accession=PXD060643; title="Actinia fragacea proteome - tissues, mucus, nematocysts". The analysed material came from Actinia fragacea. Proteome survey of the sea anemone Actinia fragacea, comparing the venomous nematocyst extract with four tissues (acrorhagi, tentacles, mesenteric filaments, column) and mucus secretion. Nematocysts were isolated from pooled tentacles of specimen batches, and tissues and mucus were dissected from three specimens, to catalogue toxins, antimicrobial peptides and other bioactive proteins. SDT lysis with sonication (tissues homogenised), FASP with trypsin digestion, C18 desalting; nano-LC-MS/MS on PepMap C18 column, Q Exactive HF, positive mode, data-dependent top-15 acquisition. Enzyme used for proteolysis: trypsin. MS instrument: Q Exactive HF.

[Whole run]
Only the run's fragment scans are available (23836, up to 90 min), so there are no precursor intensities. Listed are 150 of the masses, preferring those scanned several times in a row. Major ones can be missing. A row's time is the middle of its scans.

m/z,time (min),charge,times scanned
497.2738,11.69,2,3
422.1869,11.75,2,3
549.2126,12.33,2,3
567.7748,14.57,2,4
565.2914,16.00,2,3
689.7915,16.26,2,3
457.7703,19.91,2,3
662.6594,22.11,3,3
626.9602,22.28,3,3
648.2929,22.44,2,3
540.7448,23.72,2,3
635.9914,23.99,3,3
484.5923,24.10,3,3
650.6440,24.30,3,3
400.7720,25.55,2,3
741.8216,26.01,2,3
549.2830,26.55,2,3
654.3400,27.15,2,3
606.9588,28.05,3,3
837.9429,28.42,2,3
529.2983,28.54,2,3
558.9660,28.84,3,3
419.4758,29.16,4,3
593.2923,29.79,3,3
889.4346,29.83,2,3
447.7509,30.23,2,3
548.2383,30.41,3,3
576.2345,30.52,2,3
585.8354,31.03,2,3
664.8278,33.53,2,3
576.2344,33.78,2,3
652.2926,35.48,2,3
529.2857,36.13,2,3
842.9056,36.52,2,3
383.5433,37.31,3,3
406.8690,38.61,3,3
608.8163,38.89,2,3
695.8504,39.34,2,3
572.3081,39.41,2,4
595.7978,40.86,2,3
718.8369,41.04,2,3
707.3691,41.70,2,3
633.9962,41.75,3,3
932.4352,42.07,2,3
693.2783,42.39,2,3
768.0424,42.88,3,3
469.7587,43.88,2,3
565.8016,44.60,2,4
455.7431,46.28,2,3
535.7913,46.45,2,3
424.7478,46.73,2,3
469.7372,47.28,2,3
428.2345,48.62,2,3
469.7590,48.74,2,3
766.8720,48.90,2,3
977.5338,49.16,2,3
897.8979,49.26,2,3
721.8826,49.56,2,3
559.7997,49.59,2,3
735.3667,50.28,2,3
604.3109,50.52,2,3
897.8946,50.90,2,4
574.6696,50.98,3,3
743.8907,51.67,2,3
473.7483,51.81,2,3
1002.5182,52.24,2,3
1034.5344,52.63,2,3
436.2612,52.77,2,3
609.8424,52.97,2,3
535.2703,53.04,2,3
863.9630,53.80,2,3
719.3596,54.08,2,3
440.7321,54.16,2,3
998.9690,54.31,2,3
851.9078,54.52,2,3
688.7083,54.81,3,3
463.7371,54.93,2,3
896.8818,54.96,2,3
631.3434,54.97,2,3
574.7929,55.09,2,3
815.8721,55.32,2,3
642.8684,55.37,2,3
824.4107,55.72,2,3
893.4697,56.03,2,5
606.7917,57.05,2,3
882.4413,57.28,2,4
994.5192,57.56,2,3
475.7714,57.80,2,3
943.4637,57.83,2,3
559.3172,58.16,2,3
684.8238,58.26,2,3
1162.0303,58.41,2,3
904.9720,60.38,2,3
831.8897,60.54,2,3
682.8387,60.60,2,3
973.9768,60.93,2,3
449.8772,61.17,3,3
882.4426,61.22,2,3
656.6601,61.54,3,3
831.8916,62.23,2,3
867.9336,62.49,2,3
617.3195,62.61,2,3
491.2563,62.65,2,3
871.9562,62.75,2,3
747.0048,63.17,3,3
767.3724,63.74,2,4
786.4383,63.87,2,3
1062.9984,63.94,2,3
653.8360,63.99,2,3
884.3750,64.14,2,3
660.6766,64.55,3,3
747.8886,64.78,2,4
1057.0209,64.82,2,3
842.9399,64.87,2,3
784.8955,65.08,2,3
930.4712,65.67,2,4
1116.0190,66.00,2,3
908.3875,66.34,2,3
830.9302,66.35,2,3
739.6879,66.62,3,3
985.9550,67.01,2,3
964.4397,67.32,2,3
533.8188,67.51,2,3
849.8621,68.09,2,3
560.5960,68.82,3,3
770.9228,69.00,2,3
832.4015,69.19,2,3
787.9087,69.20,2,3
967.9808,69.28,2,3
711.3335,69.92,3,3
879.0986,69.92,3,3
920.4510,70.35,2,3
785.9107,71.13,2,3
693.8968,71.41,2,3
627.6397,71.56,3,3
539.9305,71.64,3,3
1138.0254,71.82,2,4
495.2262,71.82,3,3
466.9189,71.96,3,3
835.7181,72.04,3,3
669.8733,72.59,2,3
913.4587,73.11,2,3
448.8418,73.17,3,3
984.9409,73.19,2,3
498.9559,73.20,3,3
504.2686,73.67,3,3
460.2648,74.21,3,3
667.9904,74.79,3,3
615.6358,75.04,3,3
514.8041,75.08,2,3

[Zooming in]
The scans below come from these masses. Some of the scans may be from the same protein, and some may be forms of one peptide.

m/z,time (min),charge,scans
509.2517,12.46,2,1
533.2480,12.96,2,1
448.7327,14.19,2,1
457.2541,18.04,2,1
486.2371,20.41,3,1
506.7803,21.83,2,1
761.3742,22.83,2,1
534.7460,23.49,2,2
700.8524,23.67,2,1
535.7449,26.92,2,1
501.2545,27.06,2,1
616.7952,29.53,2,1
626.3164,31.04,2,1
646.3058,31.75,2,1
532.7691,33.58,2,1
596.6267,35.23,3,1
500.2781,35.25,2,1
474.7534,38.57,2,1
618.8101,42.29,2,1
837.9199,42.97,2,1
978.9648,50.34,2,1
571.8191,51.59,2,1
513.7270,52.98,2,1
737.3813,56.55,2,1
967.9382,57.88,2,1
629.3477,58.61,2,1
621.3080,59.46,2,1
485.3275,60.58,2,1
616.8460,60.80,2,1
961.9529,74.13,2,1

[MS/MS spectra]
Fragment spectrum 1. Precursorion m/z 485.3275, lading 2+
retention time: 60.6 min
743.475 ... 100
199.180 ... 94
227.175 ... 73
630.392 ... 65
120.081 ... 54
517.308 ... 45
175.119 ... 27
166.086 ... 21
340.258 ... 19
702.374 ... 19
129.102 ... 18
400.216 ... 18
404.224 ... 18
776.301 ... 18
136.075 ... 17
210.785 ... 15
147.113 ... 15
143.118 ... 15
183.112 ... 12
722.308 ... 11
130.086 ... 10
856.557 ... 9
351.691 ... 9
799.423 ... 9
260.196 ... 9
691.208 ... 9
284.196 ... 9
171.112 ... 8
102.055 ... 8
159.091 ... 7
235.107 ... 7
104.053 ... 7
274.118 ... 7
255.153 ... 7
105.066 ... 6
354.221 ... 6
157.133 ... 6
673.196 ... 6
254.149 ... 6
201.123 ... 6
What each peak is:
175.119 → y(1)
404.224 → y(3)
517.308 → y(4)
630.392 → y(5)
743.475 → y(6)
856.557 → y(7)
227.175 → b(2)
340.258 → b(3)
199.180 → a(2)
Possible peptides: {"LLLLLTQR": 0.99}
From: Nesprin-1-like (LOC116308019, A0A6P8J3K3, Actinia tenebrosa)

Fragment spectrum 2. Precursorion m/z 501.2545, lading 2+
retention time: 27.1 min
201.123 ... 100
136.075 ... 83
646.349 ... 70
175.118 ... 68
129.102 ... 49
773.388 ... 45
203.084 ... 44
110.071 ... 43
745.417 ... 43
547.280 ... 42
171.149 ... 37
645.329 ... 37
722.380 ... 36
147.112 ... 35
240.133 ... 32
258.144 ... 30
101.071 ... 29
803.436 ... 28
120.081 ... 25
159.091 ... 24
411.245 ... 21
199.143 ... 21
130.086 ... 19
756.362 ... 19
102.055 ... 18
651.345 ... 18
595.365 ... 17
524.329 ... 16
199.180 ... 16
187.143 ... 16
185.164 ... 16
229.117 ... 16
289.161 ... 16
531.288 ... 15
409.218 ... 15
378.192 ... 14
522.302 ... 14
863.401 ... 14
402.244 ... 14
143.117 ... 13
What each peak is:
175.118 → y(1)
289.161 → y(2)
402.244 → y(3)
531.288 → y(4)
645.329 → y(5)
773.388 → y(6)
229.117 → b(2)
756.362 → y(6)-NH3
378.192 → y(6)-H2O++
201.123 → a(2)
101.071 → imm. Q
102.055 → imm. E
Possible peptides: {"DIQNELNR": 0.98}
From: Nesprin-1-like (LOC116308019, A0A6P8J3K3, Actinia tenebrosa)
Probably co-isolated: ASVVVGDVTR (2+), giving b(3) 258.144, y(5) 547.280, y(6) 646.349, y(7) 745.417

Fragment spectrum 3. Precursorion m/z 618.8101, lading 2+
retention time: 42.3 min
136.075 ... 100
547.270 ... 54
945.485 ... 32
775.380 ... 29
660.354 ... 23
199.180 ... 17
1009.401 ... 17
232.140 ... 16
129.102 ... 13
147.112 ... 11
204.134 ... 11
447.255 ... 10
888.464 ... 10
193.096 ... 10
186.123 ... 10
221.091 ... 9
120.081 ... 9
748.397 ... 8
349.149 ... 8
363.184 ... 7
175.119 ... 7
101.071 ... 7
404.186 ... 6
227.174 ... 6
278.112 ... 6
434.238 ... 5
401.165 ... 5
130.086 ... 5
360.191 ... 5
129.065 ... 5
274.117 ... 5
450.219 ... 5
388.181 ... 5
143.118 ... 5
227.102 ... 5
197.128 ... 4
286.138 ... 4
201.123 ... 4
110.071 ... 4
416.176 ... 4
What each peak is:
147.112 → y(1)
363.184 → y(3)
450.219 → y(4)
547.270 → y(5)
660.354 → y(6)
775.380 → y(7)
888.464 → y(8)
945.485 → y(9)
129.065 → b(2)
349.149 → b(4)
129.102 → y(1)-H2O
130.086 → y(1)-NH3
274.117 → b(3)-H2O
101.071 → a(2)
193.096 → GY-CO internal
221.091 → GY internal
278.112 → GYG internal
286.138 → GLD internal
401.165 → PSSE internal
136.075 → imm. Y
Possible peptides: {"AGYGLDLPSSEK": 0.99}
From: Nesprin-1-like (LOC116308019, A0A6P8J3K3, Actinia tenebrosa)

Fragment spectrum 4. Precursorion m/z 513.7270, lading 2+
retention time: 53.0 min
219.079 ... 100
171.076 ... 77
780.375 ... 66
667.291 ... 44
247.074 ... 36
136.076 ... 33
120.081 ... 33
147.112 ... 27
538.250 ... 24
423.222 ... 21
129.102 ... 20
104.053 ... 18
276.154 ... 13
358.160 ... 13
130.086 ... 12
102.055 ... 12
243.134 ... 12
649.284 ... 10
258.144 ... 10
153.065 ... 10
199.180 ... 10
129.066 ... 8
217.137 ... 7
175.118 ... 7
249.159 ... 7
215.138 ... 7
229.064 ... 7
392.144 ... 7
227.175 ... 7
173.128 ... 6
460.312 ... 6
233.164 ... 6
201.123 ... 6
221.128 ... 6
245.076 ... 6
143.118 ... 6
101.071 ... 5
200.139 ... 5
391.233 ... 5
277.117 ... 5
What each peak is:
147.112 → y(1)
276.154 → y(2)
423.222 → y(3)
538.250 → y(4)
667.291 → y(5)
780.375 → y(6)
247.074 → b(2)
129.102 → y(1)-H2O
130.086 → y(1)-NH3
258.144 → y(2)-H2O
649.284 → y(5)-H2O
229.064 → b(2)-H2O
219.079 → a(2)
215.138 → LE-CO internal
243.134 → LE internal
245.076 → ED internal
277.117 → FE internal
358.160 → LED internal
392.144 → EDF internal
102.055 → imm. E
104.053 → imm. M
120.081 → imm. F
Possible peptides: {"DMLEDFEK": 0.99}
From: Nesprin-1-like (LOC116308019, A0A6P8J3K3, Actinia tenebrosa)

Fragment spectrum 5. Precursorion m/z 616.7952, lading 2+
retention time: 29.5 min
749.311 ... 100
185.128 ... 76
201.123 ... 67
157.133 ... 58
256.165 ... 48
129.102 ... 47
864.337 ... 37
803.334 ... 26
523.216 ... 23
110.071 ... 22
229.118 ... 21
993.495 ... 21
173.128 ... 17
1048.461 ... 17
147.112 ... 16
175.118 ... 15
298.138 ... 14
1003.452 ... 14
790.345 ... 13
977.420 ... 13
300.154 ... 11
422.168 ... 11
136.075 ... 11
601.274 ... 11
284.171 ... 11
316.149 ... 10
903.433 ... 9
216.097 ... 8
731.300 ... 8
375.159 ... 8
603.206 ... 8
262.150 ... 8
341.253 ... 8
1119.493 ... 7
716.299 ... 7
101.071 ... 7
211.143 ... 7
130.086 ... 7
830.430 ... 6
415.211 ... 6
What each peak is:
147.112 → y(1)
422.168 → y(3)
523.216 → y(4)
749.311 → y(6)
375.159 → y(6)++
864.337 → y(7)
977.420 → y(8)
1048.461 → y(9)
1119.493 → y(10)
185.128 → b(2)
256.165 → b(3)
129.102 → y(1)-H2O
130.086 → y(1)-NH3
731.300 → y(6)-H2O
157.133 → a(2)
201.123 → ID-CO internal
229.118 → ID internal
300.154 → AID internal
603.206 → PETC(cam)D internal
Possible peptides: {"LAAIDPETC(cam)DK": 0.99}
From: Nesprin-1-like (LOC116308019, A0A6P8J3K3, Actinia tenebrosa)

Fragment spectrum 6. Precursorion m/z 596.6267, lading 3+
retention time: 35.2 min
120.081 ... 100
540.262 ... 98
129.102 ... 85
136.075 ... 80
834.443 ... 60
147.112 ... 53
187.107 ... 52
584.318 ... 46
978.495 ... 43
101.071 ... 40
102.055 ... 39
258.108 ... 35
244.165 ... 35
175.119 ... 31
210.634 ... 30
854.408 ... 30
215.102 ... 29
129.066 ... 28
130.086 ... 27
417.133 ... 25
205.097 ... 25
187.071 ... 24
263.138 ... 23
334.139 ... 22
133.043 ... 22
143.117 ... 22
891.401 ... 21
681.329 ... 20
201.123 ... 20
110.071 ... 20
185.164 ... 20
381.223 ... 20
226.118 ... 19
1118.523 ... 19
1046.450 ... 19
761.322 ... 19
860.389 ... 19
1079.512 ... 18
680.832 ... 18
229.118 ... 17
What each peak is:
147.112 → y(1)
891.401 → y(7)
1118.523 → y(9)
680.832 → y(11)++
129.066 → b(2)
258.108 → b(3)
129.102 → y(1)-H2O
130.086 → y(1)-NH3
101.071 → a(2)
102.055 → imm. E
681.329 → y(11)++ 13C
Possible peptides: {"AGEAVLENLDDEQEKK": 0.90}
From: Nesprin-1-like (LOC116308019, A0A6P8J3K3, Actinia tenebrosa)

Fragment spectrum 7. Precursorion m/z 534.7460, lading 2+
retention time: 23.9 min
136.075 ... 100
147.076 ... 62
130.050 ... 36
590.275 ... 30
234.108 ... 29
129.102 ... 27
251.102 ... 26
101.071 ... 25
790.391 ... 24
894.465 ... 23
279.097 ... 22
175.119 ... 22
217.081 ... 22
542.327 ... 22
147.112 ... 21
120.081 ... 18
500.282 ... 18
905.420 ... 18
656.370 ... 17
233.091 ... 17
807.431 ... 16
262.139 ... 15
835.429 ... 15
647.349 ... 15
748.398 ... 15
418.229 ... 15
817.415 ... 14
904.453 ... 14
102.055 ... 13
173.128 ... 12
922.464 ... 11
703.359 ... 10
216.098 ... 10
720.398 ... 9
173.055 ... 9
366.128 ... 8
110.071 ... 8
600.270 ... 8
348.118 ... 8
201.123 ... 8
What each peak is:
147.112 → y(1)
262.139 → y(2)
418.229 → y(4)
590.275 → y(6)
703.359 → y(7)
790.391 → y(8)
905.420 → y(9)
279.097 → b(2)
366.128 → b(3)
129.102 → y(1)-H2O
348.118 → b(3)-H2O
251.102 → a(2)
136.075 → imm. Y
Possible peptides: {"YDSLGDGVDK": 0.99}
From: Nesprin-1-like (LOC116308019, A0A6P8J3K3, Actinia tenebrosa)

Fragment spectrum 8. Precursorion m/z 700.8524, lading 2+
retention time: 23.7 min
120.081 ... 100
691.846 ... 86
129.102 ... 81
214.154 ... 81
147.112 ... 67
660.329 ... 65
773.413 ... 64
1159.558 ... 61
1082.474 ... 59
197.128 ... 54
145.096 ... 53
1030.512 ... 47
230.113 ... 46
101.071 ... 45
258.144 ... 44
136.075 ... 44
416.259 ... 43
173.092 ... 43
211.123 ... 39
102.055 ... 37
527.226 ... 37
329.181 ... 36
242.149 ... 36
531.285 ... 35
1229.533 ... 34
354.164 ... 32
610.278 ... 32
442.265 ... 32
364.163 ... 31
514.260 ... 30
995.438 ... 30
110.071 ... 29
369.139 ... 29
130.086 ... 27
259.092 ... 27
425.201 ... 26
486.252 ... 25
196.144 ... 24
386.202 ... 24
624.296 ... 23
What each peak is:
147.112 → y(1)
531.285 → y(4)
660.329 → y(5)
773.413 → y(6)
1030.512 → y(8)
1159.558 → y(9)
242.149 → b(2)
129.102 → y(1)-H2O
130.086 → y(1)-NH3
258.144 → y(2)-NH3
386.202 → y(3)-NH3
514.260 → y(4)-NH3
354.164 → b(3)-NH3
610.278 → b(5)-H2O
101.071 → a(1)
214.154 → a(2)
691.846 → precursor-H2O++
259.092 → EE internal
102.055 → imm. E
Possible peptides: {"QLEEQIEQQQK": 0.99}
From: Nesprin-1-like (LOC116308019, A0A6P8J3K3, Actinia tenebrosa)

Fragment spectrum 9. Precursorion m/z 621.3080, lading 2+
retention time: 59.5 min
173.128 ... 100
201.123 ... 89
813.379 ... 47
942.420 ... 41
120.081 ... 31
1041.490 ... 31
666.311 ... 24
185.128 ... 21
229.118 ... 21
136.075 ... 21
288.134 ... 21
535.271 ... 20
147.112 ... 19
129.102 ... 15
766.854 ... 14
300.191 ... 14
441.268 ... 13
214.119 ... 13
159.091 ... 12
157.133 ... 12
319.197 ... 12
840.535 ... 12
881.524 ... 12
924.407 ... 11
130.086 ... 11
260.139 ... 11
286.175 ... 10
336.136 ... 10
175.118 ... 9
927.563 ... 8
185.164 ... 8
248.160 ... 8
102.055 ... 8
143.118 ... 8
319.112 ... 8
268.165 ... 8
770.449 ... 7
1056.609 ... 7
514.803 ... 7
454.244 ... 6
What each peak is:
147.112 → y(1)
248.160 → y(2)
319.197 → y(3)
535.271 → y(5)
666.311 → y(6)
813.379 → y(7)
942.420 → y(8)
1041.490 → y(9)
201.123 → b(2)
300.191 → b(3)
129.102 → y(1)-H2O
130.086 → y(1)-NH3
924.407 → y(8)-H2O
173.128 → a(2)
229.118 → VE internal
102.055 → imm. E
120.081 → imm. F
Possible peptides: {"SLVEFMSEATK": 0.99}
From: Nesprin-1-like (LOC116308019, A0A6P8J3K3, Actinia tenebrosa)

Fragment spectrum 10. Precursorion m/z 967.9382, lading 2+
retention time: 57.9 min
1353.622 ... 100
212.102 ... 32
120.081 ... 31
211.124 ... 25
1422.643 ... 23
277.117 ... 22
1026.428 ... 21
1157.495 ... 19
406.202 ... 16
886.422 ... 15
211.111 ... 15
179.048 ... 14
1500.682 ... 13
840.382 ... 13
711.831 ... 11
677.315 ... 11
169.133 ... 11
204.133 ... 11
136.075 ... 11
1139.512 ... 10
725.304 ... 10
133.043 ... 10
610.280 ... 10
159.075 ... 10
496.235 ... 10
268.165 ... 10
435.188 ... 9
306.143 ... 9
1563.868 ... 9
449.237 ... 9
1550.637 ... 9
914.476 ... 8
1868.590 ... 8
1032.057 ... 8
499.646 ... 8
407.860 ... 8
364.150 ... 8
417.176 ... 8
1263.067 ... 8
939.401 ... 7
What each peak is: none
Possible peptides: unidentified

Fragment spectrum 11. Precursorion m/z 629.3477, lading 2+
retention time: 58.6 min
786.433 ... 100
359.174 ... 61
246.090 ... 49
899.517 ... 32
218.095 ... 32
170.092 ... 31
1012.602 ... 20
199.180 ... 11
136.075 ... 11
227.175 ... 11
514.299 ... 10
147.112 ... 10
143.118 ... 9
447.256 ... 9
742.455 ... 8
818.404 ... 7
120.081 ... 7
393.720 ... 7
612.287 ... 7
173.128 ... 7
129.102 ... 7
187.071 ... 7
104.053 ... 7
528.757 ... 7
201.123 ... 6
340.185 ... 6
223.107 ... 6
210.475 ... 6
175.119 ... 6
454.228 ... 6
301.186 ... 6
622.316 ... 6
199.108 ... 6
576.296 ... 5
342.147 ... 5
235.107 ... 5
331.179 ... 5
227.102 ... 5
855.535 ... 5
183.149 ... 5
What each peak is:
147.112 → y(1)
447.256 → y(4)
576.296 → y(5)
786.433 → y(7)
393.720 → y(7)++
899.517 → y(8)
1012.602 → y(9)
246.090 → b(2)
359.174 → b(3)
129.102 → y(1)-H2O
342.147 → b(3)-NH3
218.095 → a(2)
331.179 → a(3)
199.180 → LL-CO internal
227.175 → LL internal
340.185 → PLE internal
454.228 → PLEN internal
104.053 → imm. M
Possible peptides: {"NMLLPLENSVK": 0.99}
From: Nesprin-1-like (LOC116308019, A0A6P8J3K3, Actinia tenebrosa)

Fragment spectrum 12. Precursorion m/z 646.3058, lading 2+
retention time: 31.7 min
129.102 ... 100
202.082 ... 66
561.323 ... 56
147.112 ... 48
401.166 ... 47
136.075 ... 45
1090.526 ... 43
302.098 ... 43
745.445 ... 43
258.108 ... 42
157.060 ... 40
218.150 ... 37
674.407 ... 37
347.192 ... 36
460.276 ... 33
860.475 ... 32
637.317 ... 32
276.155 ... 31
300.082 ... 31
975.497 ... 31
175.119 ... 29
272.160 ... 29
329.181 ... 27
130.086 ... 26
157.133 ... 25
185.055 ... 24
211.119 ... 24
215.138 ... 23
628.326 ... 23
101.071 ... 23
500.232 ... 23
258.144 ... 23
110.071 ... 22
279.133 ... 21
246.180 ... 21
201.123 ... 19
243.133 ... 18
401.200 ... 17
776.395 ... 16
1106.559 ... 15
What each peak is:
147.112 → y(1)
218.150 → y(2)
347.192 → y(3)
460.276 → y(4)
561.323 → y(5)
674.407 → y(6)
745.445 → y(7)
860.475 → y(8)
975.497 → y(9)
1090.526 → y(10)
202.082 → b(2)
129.102 → y(1)-H2O
130.086 → y(1)-NH3
201.123 → y(2)-NH3
329.181 → y(3)-H2O
185.055 → b(2)-NH3
300.082 → b(3)-NH3
215.138 → LT internal
243.133 → IE internal
302.098 → DDA internal
401.200 → DALT internal
Possible peptides: {"SNDDDALTIEAK": 0.99}
From: Nesprin-1-like (LOC116308019, A0A6P8J3K3, Actinia tenebrosa)

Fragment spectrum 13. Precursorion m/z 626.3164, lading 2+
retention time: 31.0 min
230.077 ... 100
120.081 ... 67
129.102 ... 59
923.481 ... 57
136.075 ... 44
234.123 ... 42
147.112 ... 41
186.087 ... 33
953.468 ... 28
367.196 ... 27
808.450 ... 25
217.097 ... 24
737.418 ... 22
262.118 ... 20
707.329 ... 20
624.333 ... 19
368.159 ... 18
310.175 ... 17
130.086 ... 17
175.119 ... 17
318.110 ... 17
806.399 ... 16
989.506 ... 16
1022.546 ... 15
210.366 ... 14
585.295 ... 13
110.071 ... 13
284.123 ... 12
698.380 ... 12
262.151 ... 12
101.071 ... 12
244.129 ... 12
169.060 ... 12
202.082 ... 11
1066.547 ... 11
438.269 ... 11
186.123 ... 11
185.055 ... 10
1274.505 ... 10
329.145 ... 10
What each peak is:
147.112 → y(1)
310.175 → y(2)
438.269 → y(3)
624.333 → y(5)
737.418 → y(6)
808.450 → y(7)
923.481 → y(8)
1022.546 → y(9)
230.077 → b(2)
329.145 → b(3)
129.102 → y(1)-H2O
130.086 → y(1)-NH3
202.082 → a(2)
244.129 → DK internal
136.075 → imm. Y
Possible peptides: {"DNVDALADKYK": 0.99}
From: Nesprin-1-like (LOC116308019, A0A6P8J3K3, Actinia tenebrosa)

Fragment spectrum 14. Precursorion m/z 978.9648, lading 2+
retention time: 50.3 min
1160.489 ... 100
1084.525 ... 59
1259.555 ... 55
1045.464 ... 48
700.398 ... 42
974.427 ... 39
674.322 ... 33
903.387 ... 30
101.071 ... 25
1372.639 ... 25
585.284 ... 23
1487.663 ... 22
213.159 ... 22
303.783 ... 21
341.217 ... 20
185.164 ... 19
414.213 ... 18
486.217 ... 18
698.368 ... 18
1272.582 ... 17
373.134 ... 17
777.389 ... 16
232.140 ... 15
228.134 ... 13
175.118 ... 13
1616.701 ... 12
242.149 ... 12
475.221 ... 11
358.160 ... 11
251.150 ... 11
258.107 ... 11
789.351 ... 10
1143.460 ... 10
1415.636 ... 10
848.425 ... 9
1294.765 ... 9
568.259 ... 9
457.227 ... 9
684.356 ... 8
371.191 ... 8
What each peak is:
175.118 → y(1)
232.140 → y(2)
475.221 → y(4)
674.322 → y(6)
789.351 → y(7)
903.387 → y(8)
974.427 → y(9)
1045.464 → y(10)
1160.489 → y(11)
1259.555 → y(12)
1372.639 → y(13)
1487.663 → y(14)
1616.701 → y(15)
213.159 → b(2)
341.217 → b(3)
585.284 → b(5)
698.368 → b(6)
1143.460 → y(11)-NH3
568.259 → b(5)-NH3
185.164 → a(2)
242.149 → LQ internal
258.107 → QE internal
358.160 → EDL internal
371.191 → LQE internal
373.134 → QED internal
457.227 → EDLV internal
486.217 → LQED internal
101.071 → imm. Q
Possible peptides: {"VLQEDLVDAANN(deam)AQNEGR": 0.95}
From: Nesprin-1-like (LOC116308019, A0A6P8J3K3, Actinia tenebrosa)

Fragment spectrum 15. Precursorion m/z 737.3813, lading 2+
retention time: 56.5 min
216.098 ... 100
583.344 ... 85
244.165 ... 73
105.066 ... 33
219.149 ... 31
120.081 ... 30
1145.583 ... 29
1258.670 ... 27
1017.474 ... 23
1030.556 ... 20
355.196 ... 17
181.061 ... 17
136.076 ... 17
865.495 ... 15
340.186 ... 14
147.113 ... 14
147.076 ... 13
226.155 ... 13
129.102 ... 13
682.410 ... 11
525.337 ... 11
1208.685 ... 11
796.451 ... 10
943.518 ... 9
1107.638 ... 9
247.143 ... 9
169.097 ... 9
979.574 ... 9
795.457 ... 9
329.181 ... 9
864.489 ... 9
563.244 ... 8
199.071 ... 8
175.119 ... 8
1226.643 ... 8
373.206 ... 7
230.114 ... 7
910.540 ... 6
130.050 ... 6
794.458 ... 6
What each peak is:
147.113 → y(1)
244.165 → y(2)
373.206 → y(3)
583.344 → y(5)
682.410 → y(6)
796.451 → y(7)
943.518 → y(8)
1030.556 → y(9)
1145.583 → y(10)
1258.670 → y(11)
216.098 → b(2)
329.181 → b(3)
129.102 → y(1)-H2O
226.155 → y(2)-H2O
355.196 → y(3)-H2O
199.071 → b(2)-NH3
340.186 → PIE internal
120.081 → imm. F
Possible peptides: {"SQLDSFNVPIEPK": 0.99}
From: Nesprin-1-like (LOC116308019, A0A6P8J3K3, Actinia tenebrosa)

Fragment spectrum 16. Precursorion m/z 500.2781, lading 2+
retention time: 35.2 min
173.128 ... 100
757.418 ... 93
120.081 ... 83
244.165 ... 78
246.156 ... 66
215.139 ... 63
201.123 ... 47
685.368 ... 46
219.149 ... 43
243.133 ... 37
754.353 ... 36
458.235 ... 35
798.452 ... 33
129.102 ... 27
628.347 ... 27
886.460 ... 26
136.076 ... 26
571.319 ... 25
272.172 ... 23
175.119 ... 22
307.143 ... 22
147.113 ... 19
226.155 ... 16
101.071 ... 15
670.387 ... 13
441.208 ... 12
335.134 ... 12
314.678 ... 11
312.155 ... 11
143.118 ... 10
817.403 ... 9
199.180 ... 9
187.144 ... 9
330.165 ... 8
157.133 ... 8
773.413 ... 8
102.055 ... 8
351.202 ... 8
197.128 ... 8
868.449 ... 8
What each peak is:
175.119 → y(1)
246.156 → y(2)
458.235 → y(4)
571.319 → y(5)
670.387 → y(6)
757.418 → y(7)
886.460 → y(8)
243.133 → b(2)
330.165 → b(3)
441.208 → y(4)-NH3
868.449 → y(8)-H2O
312.155 → b(3)-H2O
215.139 → a(2)
102.055 → imm. E
Possible peptides: {"IESVLPDAR": 0.99}
From: Nesprin-1-like (LOC116308019, A0A6P8J3K3, Actinia tenebrosa)

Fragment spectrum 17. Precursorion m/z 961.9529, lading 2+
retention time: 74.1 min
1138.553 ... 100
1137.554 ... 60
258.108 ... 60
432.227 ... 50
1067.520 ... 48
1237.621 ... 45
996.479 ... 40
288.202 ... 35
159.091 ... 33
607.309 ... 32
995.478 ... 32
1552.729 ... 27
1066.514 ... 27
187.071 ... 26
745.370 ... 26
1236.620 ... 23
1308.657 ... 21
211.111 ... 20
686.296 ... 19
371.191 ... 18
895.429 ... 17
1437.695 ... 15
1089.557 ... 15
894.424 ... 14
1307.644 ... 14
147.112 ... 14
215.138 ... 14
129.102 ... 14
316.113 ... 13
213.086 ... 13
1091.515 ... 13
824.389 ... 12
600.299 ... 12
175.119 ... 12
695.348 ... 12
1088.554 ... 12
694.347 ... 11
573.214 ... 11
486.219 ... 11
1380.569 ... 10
What each peak is:
175.119 → y(1)
288.202 → y(2)
695.348 → y(5)
824.389 → y(6)
895.429 → y(7)
996.479 → y(8)
1067.520 → y(9)
1138.553 → y(10)
1237.621 → y(11)
1308.657 → y(12)
1437.695 → y(13)
1552.729 → y(14)
187.071 → b(2)
258.108 → b(3)
371.191 → b(4)
486.219 → b(5)
686.296 → b(7)
Possible peptides: {"DAALDEAVAATAEYQ(deam)DLR": 0.95}
From: Nesprin-1-like (LOC116308019, A0A6P8J3K3, Actinia tenebrosa)

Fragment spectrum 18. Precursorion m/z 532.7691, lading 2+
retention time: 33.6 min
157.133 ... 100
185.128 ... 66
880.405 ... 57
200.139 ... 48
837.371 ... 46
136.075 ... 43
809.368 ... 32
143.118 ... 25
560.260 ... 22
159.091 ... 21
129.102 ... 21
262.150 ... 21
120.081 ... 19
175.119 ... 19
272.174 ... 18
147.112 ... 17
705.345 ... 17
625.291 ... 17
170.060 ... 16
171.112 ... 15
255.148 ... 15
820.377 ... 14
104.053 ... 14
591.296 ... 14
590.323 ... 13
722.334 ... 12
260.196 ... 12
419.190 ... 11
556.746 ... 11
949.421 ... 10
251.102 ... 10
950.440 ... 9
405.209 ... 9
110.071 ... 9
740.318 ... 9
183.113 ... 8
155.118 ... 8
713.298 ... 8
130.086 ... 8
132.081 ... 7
What each peak is:
147.112 → y(1)
260.196 → y(2)
591.296 → y(5)
722.334 → y(6)
809.368 → y(7)
880.405 → y(8)
185.128 → b(2)
129.102 → y(1)-H2O
130.086 → y(1)-NH3
157.133 → a(2)
104.053 → imm. M
Possible peptides: {"ALASMSDEIK": 0.99}
From: Nesprin-1-like (LOC116308019, A0A6P8J3K3, Actinia tenebrosa)

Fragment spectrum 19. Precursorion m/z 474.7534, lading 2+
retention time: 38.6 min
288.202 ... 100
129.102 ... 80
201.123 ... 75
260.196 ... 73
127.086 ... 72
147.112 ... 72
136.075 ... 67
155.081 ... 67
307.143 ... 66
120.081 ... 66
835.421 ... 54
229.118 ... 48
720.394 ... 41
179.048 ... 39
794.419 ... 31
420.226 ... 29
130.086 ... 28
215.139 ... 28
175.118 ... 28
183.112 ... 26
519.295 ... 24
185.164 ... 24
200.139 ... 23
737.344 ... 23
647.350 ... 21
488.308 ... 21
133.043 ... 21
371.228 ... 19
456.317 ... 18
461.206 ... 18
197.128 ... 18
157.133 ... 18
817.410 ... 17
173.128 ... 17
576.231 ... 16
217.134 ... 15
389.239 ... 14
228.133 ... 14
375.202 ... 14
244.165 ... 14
What each peak is:
147.112 → y(1)
260.196 → y(2)
389.239 → y(3)
488.308 → y(4)
720.394 → y(6)
835.421 → y(7)
229.118 → b(2)
461.206 → b(4)
129.102 → y(1)-H2O
130.086 → y(1)-NH3
371.228 → y(3)-H2O
817.410 → y(7)-H2O
201.123 → a(2)
Possible peptides: {"IDTMVEIK": 0.90}
From: Nesprin-1-like (LOC116308019, A0A6P8J3K3, Actinia tenebrosa)

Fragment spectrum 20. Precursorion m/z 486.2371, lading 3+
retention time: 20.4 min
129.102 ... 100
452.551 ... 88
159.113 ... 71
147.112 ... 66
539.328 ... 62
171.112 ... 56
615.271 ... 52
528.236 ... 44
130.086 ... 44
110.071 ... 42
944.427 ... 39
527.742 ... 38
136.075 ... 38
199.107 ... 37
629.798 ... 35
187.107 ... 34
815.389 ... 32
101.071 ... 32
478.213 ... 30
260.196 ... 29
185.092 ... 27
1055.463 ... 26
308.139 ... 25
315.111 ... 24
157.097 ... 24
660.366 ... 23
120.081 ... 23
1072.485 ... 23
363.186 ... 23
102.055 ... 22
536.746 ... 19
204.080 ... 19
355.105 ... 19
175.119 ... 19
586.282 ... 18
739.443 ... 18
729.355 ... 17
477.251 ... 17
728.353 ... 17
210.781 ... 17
What each peak is:
147.112 → y(1)
363.186 → y(3)
478.213 → y(4)
615.271 → y(5)
308.139 → y(5)++
728.353 → y(6)
815.389 → y(7)
944.427 → y(8)
1072.485 → y(9)
536.746 → y(9)++
586.282 → y(10)++
629.798 → y(11)++
452.551 → y(12)+++
199.107 → b(2)
129.102 → y(1)-H2O
130.086 → y(1)-NH3
1055.463 → y(9)-NH3
527.742 → y(9)-H2O++
528.236 → y(9)-NH3++
171.112 → a(2)
157.097 → PS-CO internal
159.113 → SV-CO internal
185.092 → PS internal
187.107 → SV internal
101.071 → imm. Q
102.055 → imm. E
110.071 → imm. H
Possible peptides: {"TPSVQESLHDSEK": 0.99}
From: Nesprin-1-like (LOC116308019, A0A6P8J3K3, Actinia tenebrosa)

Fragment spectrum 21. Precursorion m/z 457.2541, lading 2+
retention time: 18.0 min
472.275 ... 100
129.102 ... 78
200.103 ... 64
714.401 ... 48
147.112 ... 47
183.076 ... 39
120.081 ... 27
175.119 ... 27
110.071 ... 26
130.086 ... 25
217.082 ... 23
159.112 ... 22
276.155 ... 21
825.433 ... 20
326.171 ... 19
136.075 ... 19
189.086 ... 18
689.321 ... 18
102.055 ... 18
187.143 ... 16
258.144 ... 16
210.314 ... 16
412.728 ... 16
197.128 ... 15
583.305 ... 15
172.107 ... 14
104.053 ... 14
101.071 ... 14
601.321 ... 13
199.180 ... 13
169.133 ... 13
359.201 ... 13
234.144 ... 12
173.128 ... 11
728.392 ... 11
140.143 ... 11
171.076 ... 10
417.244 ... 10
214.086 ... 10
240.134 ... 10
What each peak is:
147.112 → y(1)
276.155 → y(2)
472.275 → y(4)
601.321 → y(5)
714.401 → y(6)
200.103 → b(2)
129.102 → y(1)-H2O
130.086 → y(1)-NH3
258.144 → y(2)-H2O
583.305 → y(5)-H2O
825.433 → y(7)-NH3
412.728 → y(7)-H2O++
183.076 → b(2)-NH3
172.107 → a(2)
169.133 → PV-CO internal
197.128 → PV internal
326.171 → EPV internal
101.071 → imm. Q
102.055 → imm. E
Possible peptides: {"AQLEPVEK": 0.99}
From: Nesprin-1-like (LOC116308019, A0A6P8J3K3, Actinia tenebrosa)

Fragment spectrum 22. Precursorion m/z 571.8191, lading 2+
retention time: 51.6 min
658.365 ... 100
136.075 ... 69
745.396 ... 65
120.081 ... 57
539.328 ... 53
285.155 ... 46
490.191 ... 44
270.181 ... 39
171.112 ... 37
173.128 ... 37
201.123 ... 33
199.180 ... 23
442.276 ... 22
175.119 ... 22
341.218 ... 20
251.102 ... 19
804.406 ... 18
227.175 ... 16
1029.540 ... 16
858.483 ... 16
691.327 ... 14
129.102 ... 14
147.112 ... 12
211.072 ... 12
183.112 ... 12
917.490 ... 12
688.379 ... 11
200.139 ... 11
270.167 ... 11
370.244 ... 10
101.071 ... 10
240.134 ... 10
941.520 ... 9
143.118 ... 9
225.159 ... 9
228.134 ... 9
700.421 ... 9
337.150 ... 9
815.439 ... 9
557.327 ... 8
What each peak is:
175.119 → y(1)
658.365 → y(5)
745.396 → y(6)
858.483 → y(7)
1029.540 → y(9)
171.112 → b(2)
285.155 → b(3)
143.118 → a(2)
Possible peptides: {"LGNLSPVTWR": 0.99}
From: Nesprin-1-like (LOC116308019, A0A6P8J3K3, Actinia tenebrosa)

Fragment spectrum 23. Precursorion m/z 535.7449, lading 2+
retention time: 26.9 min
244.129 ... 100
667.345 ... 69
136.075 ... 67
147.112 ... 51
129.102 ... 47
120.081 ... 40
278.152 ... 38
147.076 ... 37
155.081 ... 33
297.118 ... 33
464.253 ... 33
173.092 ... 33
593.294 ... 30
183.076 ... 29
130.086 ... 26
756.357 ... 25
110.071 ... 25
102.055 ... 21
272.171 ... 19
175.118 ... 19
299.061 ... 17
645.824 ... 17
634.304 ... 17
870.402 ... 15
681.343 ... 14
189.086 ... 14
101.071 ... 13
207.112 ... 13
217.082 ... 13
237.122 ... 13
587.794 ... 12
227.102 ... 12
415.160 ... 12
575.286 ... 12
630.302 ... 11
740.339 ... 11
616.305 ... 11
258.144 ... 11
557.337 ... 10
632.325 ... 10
What each peak is:
147.112 → y(1)
278.152 → y(2)
464.253 → y(4)
593.294 → y(5)
756.357 → y(6)
870.402 → y(7)
129.102 → y(1)-H2O
130.086 → y(1)-NH3
575.286 → y(5)-H2O
183.076 → b(2)-H2O
297.118 → b(3)-H2O
102.055 → a(1)
173.092 → a(2)
136.075 → imm. Y
Possible peptides: {"EANYESVMK": 0.99}
From: Nesprin-1-like (LOC116308019, A0A6P8J3K3, Actinia tenebrosa)

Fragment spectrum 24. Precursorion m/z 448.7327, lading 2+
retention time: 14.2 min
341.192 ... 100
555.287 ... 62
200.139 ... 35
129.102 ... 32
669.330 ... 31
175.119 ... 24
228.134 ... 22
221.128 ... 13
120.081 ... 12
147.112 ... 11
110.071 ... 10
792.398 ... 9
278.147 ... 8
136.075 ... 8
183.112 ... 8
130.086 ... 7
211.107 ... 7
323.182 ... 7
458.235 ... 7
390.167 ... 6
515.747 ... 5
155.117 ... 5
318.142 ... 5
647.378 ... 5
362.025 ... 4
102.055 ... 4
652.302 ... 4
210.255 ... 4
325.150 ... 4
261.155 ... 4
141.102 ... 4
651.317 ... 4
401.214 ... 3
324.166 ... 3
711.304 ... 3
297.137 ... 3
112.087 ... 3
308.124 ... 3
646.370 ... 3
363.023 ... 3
What each peak is:
175.119 → y(1)
401.214 → y(3)
458.235 → y(4)
555.287 → y(5)
278.147 → y(5)++
669.330 → y(6)
228.134 → b(2)
651.317 → y(6)-H2O
652.302 → y(6)-NH3
211.107 → b(2)-NH3
324.166 → b(3)-H2O
325.150 → b(3)-NH3
200.139 → a(2)
102.055 → imm. E
112.087 → imm. R-NH3
Possible peptides: {"NLNPGPER": 0.99}
From: Nesprin-1-like (LOC116308019, A0A6P8J3K3, Actinia tenebrosa)

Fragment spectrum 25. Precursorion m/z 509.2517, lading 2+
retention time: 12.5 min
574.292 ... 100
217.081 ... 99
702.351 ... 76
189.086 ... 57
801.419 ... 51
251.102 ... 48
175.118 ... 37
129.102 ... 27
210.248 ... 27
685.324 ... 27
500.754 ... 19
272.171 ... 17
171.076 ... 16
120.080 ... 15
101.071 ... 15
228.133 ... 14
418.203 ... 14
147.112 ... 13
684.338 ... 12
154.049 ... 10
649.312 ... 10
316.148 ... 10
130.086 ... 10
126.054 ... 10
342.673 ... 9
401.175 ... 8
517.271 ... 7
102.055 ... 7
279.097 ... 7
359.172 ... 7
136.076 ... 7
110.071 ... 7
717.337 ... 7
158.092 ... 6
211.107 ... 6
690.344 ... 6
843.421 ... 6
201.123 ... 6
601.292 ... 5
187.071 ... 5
What each peak is:
175.118 → y(1)
418.203 → y(3)
517.271 → y(4)
574.292 → y(5)
702.351 → y(6)
801.419 → y(7)
217.081 → b(2)
316.148 → b(3)
158.092 → y(1)-NH3
401.175 → y(3)-NH3
684.338 → y(6)-H2O
685.324 → y(6)-NH3
342.673 → y(6)-H2O++
189.086 → a(2)
228.133 → VQ internal
101.071 → imm. Q
102.055 → imm. E
Possible peptides: {"SEVQGVNER": 0.99}
From: Nesprin-1-like (LOC116308019, A0A6P8J3K3, Actinia tenebrosa)

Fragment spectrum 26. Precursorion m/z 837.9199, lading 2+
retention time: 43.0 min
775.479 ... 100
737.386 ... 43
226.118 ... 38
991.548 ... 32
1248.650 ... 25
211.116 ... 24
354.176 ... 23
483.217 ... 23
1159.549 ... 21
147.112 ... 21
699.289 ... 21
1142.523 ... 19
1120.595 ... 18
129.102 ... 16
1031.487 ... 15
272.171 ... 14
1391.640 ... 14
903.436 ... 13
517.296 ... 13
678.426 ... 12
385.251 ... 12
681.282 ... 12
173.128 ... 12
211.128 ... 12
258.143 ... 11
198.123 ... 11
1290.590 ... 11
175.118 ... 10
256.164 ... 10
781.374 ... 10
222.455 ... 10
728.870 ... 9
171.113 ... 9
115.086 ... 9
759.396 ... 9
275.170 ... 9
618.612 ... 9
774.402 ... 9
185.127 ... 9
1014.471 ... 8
What each peak is:
147.112 → y(1)
275.170 → y(2)
517.296 → y(4)
774.402 → y(6)
903.436 → y(7)
1031.487 → y(8)
1159.549 → y(9)
1290.590 → y(10)
1391.640 → y(11)
781.374 → y(13)++
171.113 → b(2)
129.102 → y(1)-H2O
258.143 → y(2)-NH3
1014.471 → y(8)-NH3
1142.523 → y(9)-NH3
Possible peptides: {"IGITMQQEEQIEQK": 0.99}
From: Nesprin-1-like (LOC116308019, A0A6P8J3K3, Actinia tenebrosa)

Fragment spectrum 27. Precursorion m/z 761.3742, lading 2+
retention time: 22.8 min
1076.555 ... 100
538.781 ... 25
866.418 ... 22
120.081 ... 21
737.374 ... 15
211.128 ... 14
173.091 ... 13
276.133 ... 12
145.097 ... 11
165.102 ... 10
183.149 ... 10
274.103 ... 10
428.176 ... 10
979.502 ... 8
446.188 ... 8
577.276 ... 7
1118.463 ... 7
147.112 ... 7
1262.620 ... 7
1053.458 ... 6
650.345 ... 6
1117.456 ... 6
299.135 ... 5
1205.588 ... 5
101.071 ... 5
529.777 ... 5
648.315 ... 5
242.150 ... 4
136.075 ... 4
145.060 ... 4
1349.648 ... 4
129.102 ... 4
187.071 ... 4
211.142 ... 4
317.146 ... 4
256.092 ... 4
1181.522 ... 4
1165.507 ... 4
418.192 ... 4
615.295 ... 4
What each peak is:
650.345 → y(6)
737.374 → y(7)
866.418 → y(8)
979.502 → y(9)
1076.555 → y(10)
538.781 → y(10)++
1205.588 → y(11)
1262.620 → y(12)
1349.648 → y(13)
173.091 → b(2)
317.146 → b(4)
446.188 → b(5)
529.777 → y(10)-H2O++
299.135 → b(4)-H2O
428.176 → b(5)-H2O
145.097 → a(2)
418.192 → a(5)
145.060 → SG internal
183.149 → PI-CO internal
187.071 → GE internal
211.142 → PI internal
256.092 → SGE-H2O internal
274.103 → SGE internal
615.295 → PIESST internal
Possible peptides: {"TASGEPIESSTTVSR": 0.99}
From: Nesprin-1-like (LOC116308019, A0A6P8J3K3, Actinia tenebrosa)

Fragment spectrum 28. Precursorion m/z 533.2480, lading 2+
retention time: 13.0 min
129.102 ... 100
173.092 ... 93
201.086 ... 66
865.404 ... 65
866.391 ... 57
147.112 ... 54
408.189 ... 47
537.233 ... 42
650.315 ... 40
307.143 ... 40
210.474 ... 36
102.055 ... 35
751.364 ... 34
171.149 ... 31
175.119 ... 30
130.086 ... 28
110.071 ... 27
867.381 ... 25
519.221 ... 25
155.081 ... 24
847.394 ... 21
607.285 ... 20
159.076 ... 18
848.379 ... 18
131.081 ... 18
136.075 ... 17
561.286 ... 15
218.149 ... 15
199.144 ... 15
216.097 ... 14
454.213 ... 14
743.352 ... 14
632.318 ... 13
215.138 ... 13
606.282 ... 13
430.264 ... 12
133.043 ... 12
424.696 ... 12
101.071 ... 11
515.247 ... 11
What each peak is:
147.112 → y(1)
307.143 → y(2)
408.189 → y(3)
537.233 → y(4)
650.315 → y(5)
751.364 → y(6)
865.404 → y(7)
201.086 → b(2)
129.102 → y(1)-H2O
130.086 → y(1)-NH3
519.221 → y(4)-H2O
847.394 → y(7)-H2O
848.379 → y(7)-NH3
424.696 → y(7)-NH3++
173.092 → a(2)
215.138 → TL internal
216.097 → NT internal
102.055 → imm. E
133.043 → imm. C(cam)
Possible peptides: {"AENTLETC(cam)K": 0.99}
From: Nesprin-1-like (LOC116308019, A0A6P8J3K3, Actinia tenebrosa)

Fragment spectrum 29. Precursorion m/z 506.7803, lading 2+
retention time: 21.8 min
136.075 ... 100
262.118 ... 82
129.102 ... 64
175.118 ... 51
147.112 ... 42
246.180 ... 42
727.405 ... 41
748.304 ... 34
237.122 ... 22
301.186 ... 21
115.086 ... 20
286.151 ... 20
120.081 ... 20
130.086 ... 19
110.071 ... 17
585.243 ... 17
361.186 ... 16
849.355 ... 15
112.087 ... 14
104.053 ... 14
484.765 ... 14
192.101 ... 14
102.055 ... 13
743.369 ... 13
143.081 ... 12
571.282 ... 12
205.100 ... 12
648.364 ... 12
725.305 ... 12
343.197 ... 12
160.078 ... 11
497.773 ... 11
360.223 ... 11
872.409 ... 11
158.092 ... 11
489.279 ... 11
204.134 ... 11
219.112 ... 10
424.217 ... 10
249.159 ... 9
What each peak is:
175.118 → y(1)
727.405 → y(7)
286.151 → b(2)
571.282 → b(5)
158.092 → y(1)-NH3
102.055 → a(1)
497.773 → precursor-H2O++
112.087 → imm. R-NH3
Possible peptides: {"(ac)-SRPSTPLGR": 0.50, "other": 0.50}
From: Nesprin-1-like (LOC116308019, A0A6P8J3K3, Actinia tenebrosa), if the peptide is right

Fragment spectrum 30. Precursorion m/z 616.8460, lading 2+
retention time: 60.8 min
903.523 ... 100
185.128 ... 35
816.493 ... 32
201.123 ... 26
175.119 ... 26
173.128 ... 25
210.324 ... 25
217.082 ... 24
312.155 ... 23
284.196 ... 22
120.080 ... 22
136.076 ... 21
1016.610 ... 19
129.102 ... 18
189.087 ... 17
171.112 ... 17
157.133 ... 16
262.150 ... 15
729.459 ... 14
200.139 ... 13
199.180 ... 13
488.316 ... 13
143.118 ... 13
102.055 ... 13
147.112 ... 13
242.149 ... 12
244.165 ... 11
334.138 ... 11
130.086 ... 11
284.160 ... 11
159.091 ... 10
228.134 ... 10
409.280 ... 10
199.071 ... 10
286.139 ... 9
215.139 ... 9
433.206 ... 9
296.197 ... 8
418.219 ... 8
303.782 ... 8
What each peak is:
175.119 → y(1)
262.150 → y(2)
488.316 → y(4)
729.459 → y(6)
816.493 → y(7)
903.523 → y(8)
1016.610 → y(9)
217.082 → b(2)
199.071 → b(2)-H2O
312.155 → b(3)-H2O
189.087 → a(2)
173.128 → IS-CO internal
201.123 → IS internal
215.139 → TI internal
242.149 → LQ internal
Possible peptides: {"DTISSLQLLSR": 0.99}
From: Nesprin-1-like (LOC116308019, A0A6P8J3K3, Actinia tenebrosa)

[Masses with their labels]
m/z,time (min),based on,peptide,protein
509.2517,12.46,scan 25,SEVQGVNER,Nesprin-1-like (A0A6P8J3K3)
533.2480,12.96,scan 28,AENTLETC(cam)K,Nesprin-1-like (A0A6P8J3K3)
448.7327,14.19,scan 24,NLNPGPER,Nesprin-1-like (A0A6P8J3K3)
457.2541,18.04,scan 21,AQLEPVEK,Nesprin-1-like (A0A6P8J3K3)
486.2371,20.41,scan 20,TPSVQESLHDSEK,Nesprin-1-like (A0A6P8J3K3)
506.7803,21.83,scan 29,(ac)-SRPSTPLGR (uncertain),"Nesprin-1-like (A0A6P8J3K3), if the peptide is right"
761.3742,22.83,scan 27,TASGEPIESSTTVSR,Nesprin-1-like (A0A6P8J3K3)
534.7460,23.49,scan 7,YDSLGDGVDK,Nesprin-1-like (A0A6P8J3K3)
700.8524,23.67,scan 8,QLEEQIEQQQK,Nesprin-1-like (A0A6P8J3K3)
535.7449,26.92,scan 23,EANYESVMK,Nesprin-1-like (A0A6P8J3K3)
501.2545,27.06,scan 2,DIQNELNR,Nesprin-1-like (A0A6P8J3K3)
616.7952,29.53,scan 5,LAAIDPETC(cam)DK,Nesprin-1-like (A0A6P8J3K3)
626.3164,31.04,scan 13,DNVDALADKYK,Nesprin-1-like (A0A6P8J3K3)
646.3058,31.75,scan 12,SNDDDALTIEAK,Nesprin-1-like (A0A6P8J3K3)
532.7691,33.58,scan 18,ALASMSDEIK,Nesprin-1-like (A0A6P8J3K3)
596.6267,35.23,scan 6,AGEAVLENLDDEQEKK,Nesprin-1-like (A0A6P8J3K3)
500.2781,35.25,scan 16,IESVLPDAR,Nesprin-1-like (A0A6P8J3K3)
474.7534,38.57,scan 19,IDTMVEIK,Nesprin-1-like (A0A6P8J3K3)
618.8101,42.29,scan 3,AGYGLDLPSSEK,Nesprin-1-like (A0A6P8J3K3)
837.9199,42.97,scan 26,IGITMQQEEQIEQK,Nesprin-1-like (A0A6P8J3K3)
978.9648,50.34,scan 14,VLQEDLVDAANN(deam)AQNEGR,Nesprin-1-like (A0A6P8J3K3)
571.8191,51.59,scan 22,LGNLSPVTWR,Nesprin-1-like (A0A6P8J3K3)
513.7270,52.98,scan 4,DMLEDFEK,Nesprin-1-like (A0A6P8J3K3)
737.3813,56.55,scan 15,SQLDSFNVPIEPK,Nesprin-1-like (A0A6P8J3K3)
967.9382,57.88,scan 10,no label,-
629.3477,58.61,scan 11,NMLLPLENSVK,Nesprin-1-like (A0A6P8J3K3)
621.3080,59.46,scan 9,SLVEFMSEATK,Nesprin-1-like (A0A6P8J3K3)
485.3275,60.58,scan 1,LLLLLTQR,Nesprin-1-like (A0A6P8J3K3)
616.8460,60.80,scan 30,DTISSLQLLSR,Nesprin-1-like (A0A6P8J3K3)
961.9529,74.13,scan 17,DAALDEAVAATAEYQ(deam)DLR,Nesprin-1-like (A0A6P8J3K3)

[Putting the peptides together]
- Scans 1, 2, 3, 4, 5, 6, 7, 8, 9, 11, 12, 13, 14, 15, 16, 17, 18, 19, 20, 21, 22, 23, 24, 25, 26, 27, 28 and 30: 28 peptides of Nesprin-1-like (LOC116308019, A0A6P8J3K3, Actinia tenebrosa). These scans cover residues 264-276, 554-568, 648-659, 718-728, 880-890, 1471-1481, 1667-1674, 1835-1842, 2568-2580, 3848-3857, 3979-3996, 4397-4406, 5445-5452, 5757-5764, 6045-6055, 6263-6270, 7101-7109, 8335-8343, 8467-8475, 9242-9252, 9308-9317, 9410-9420, 9612-9627, 10532-10549, 10692-10699, 11511-11524, 12245-12256 and 12337-12345 of its 13081 residues. Scan 29 may belong here too.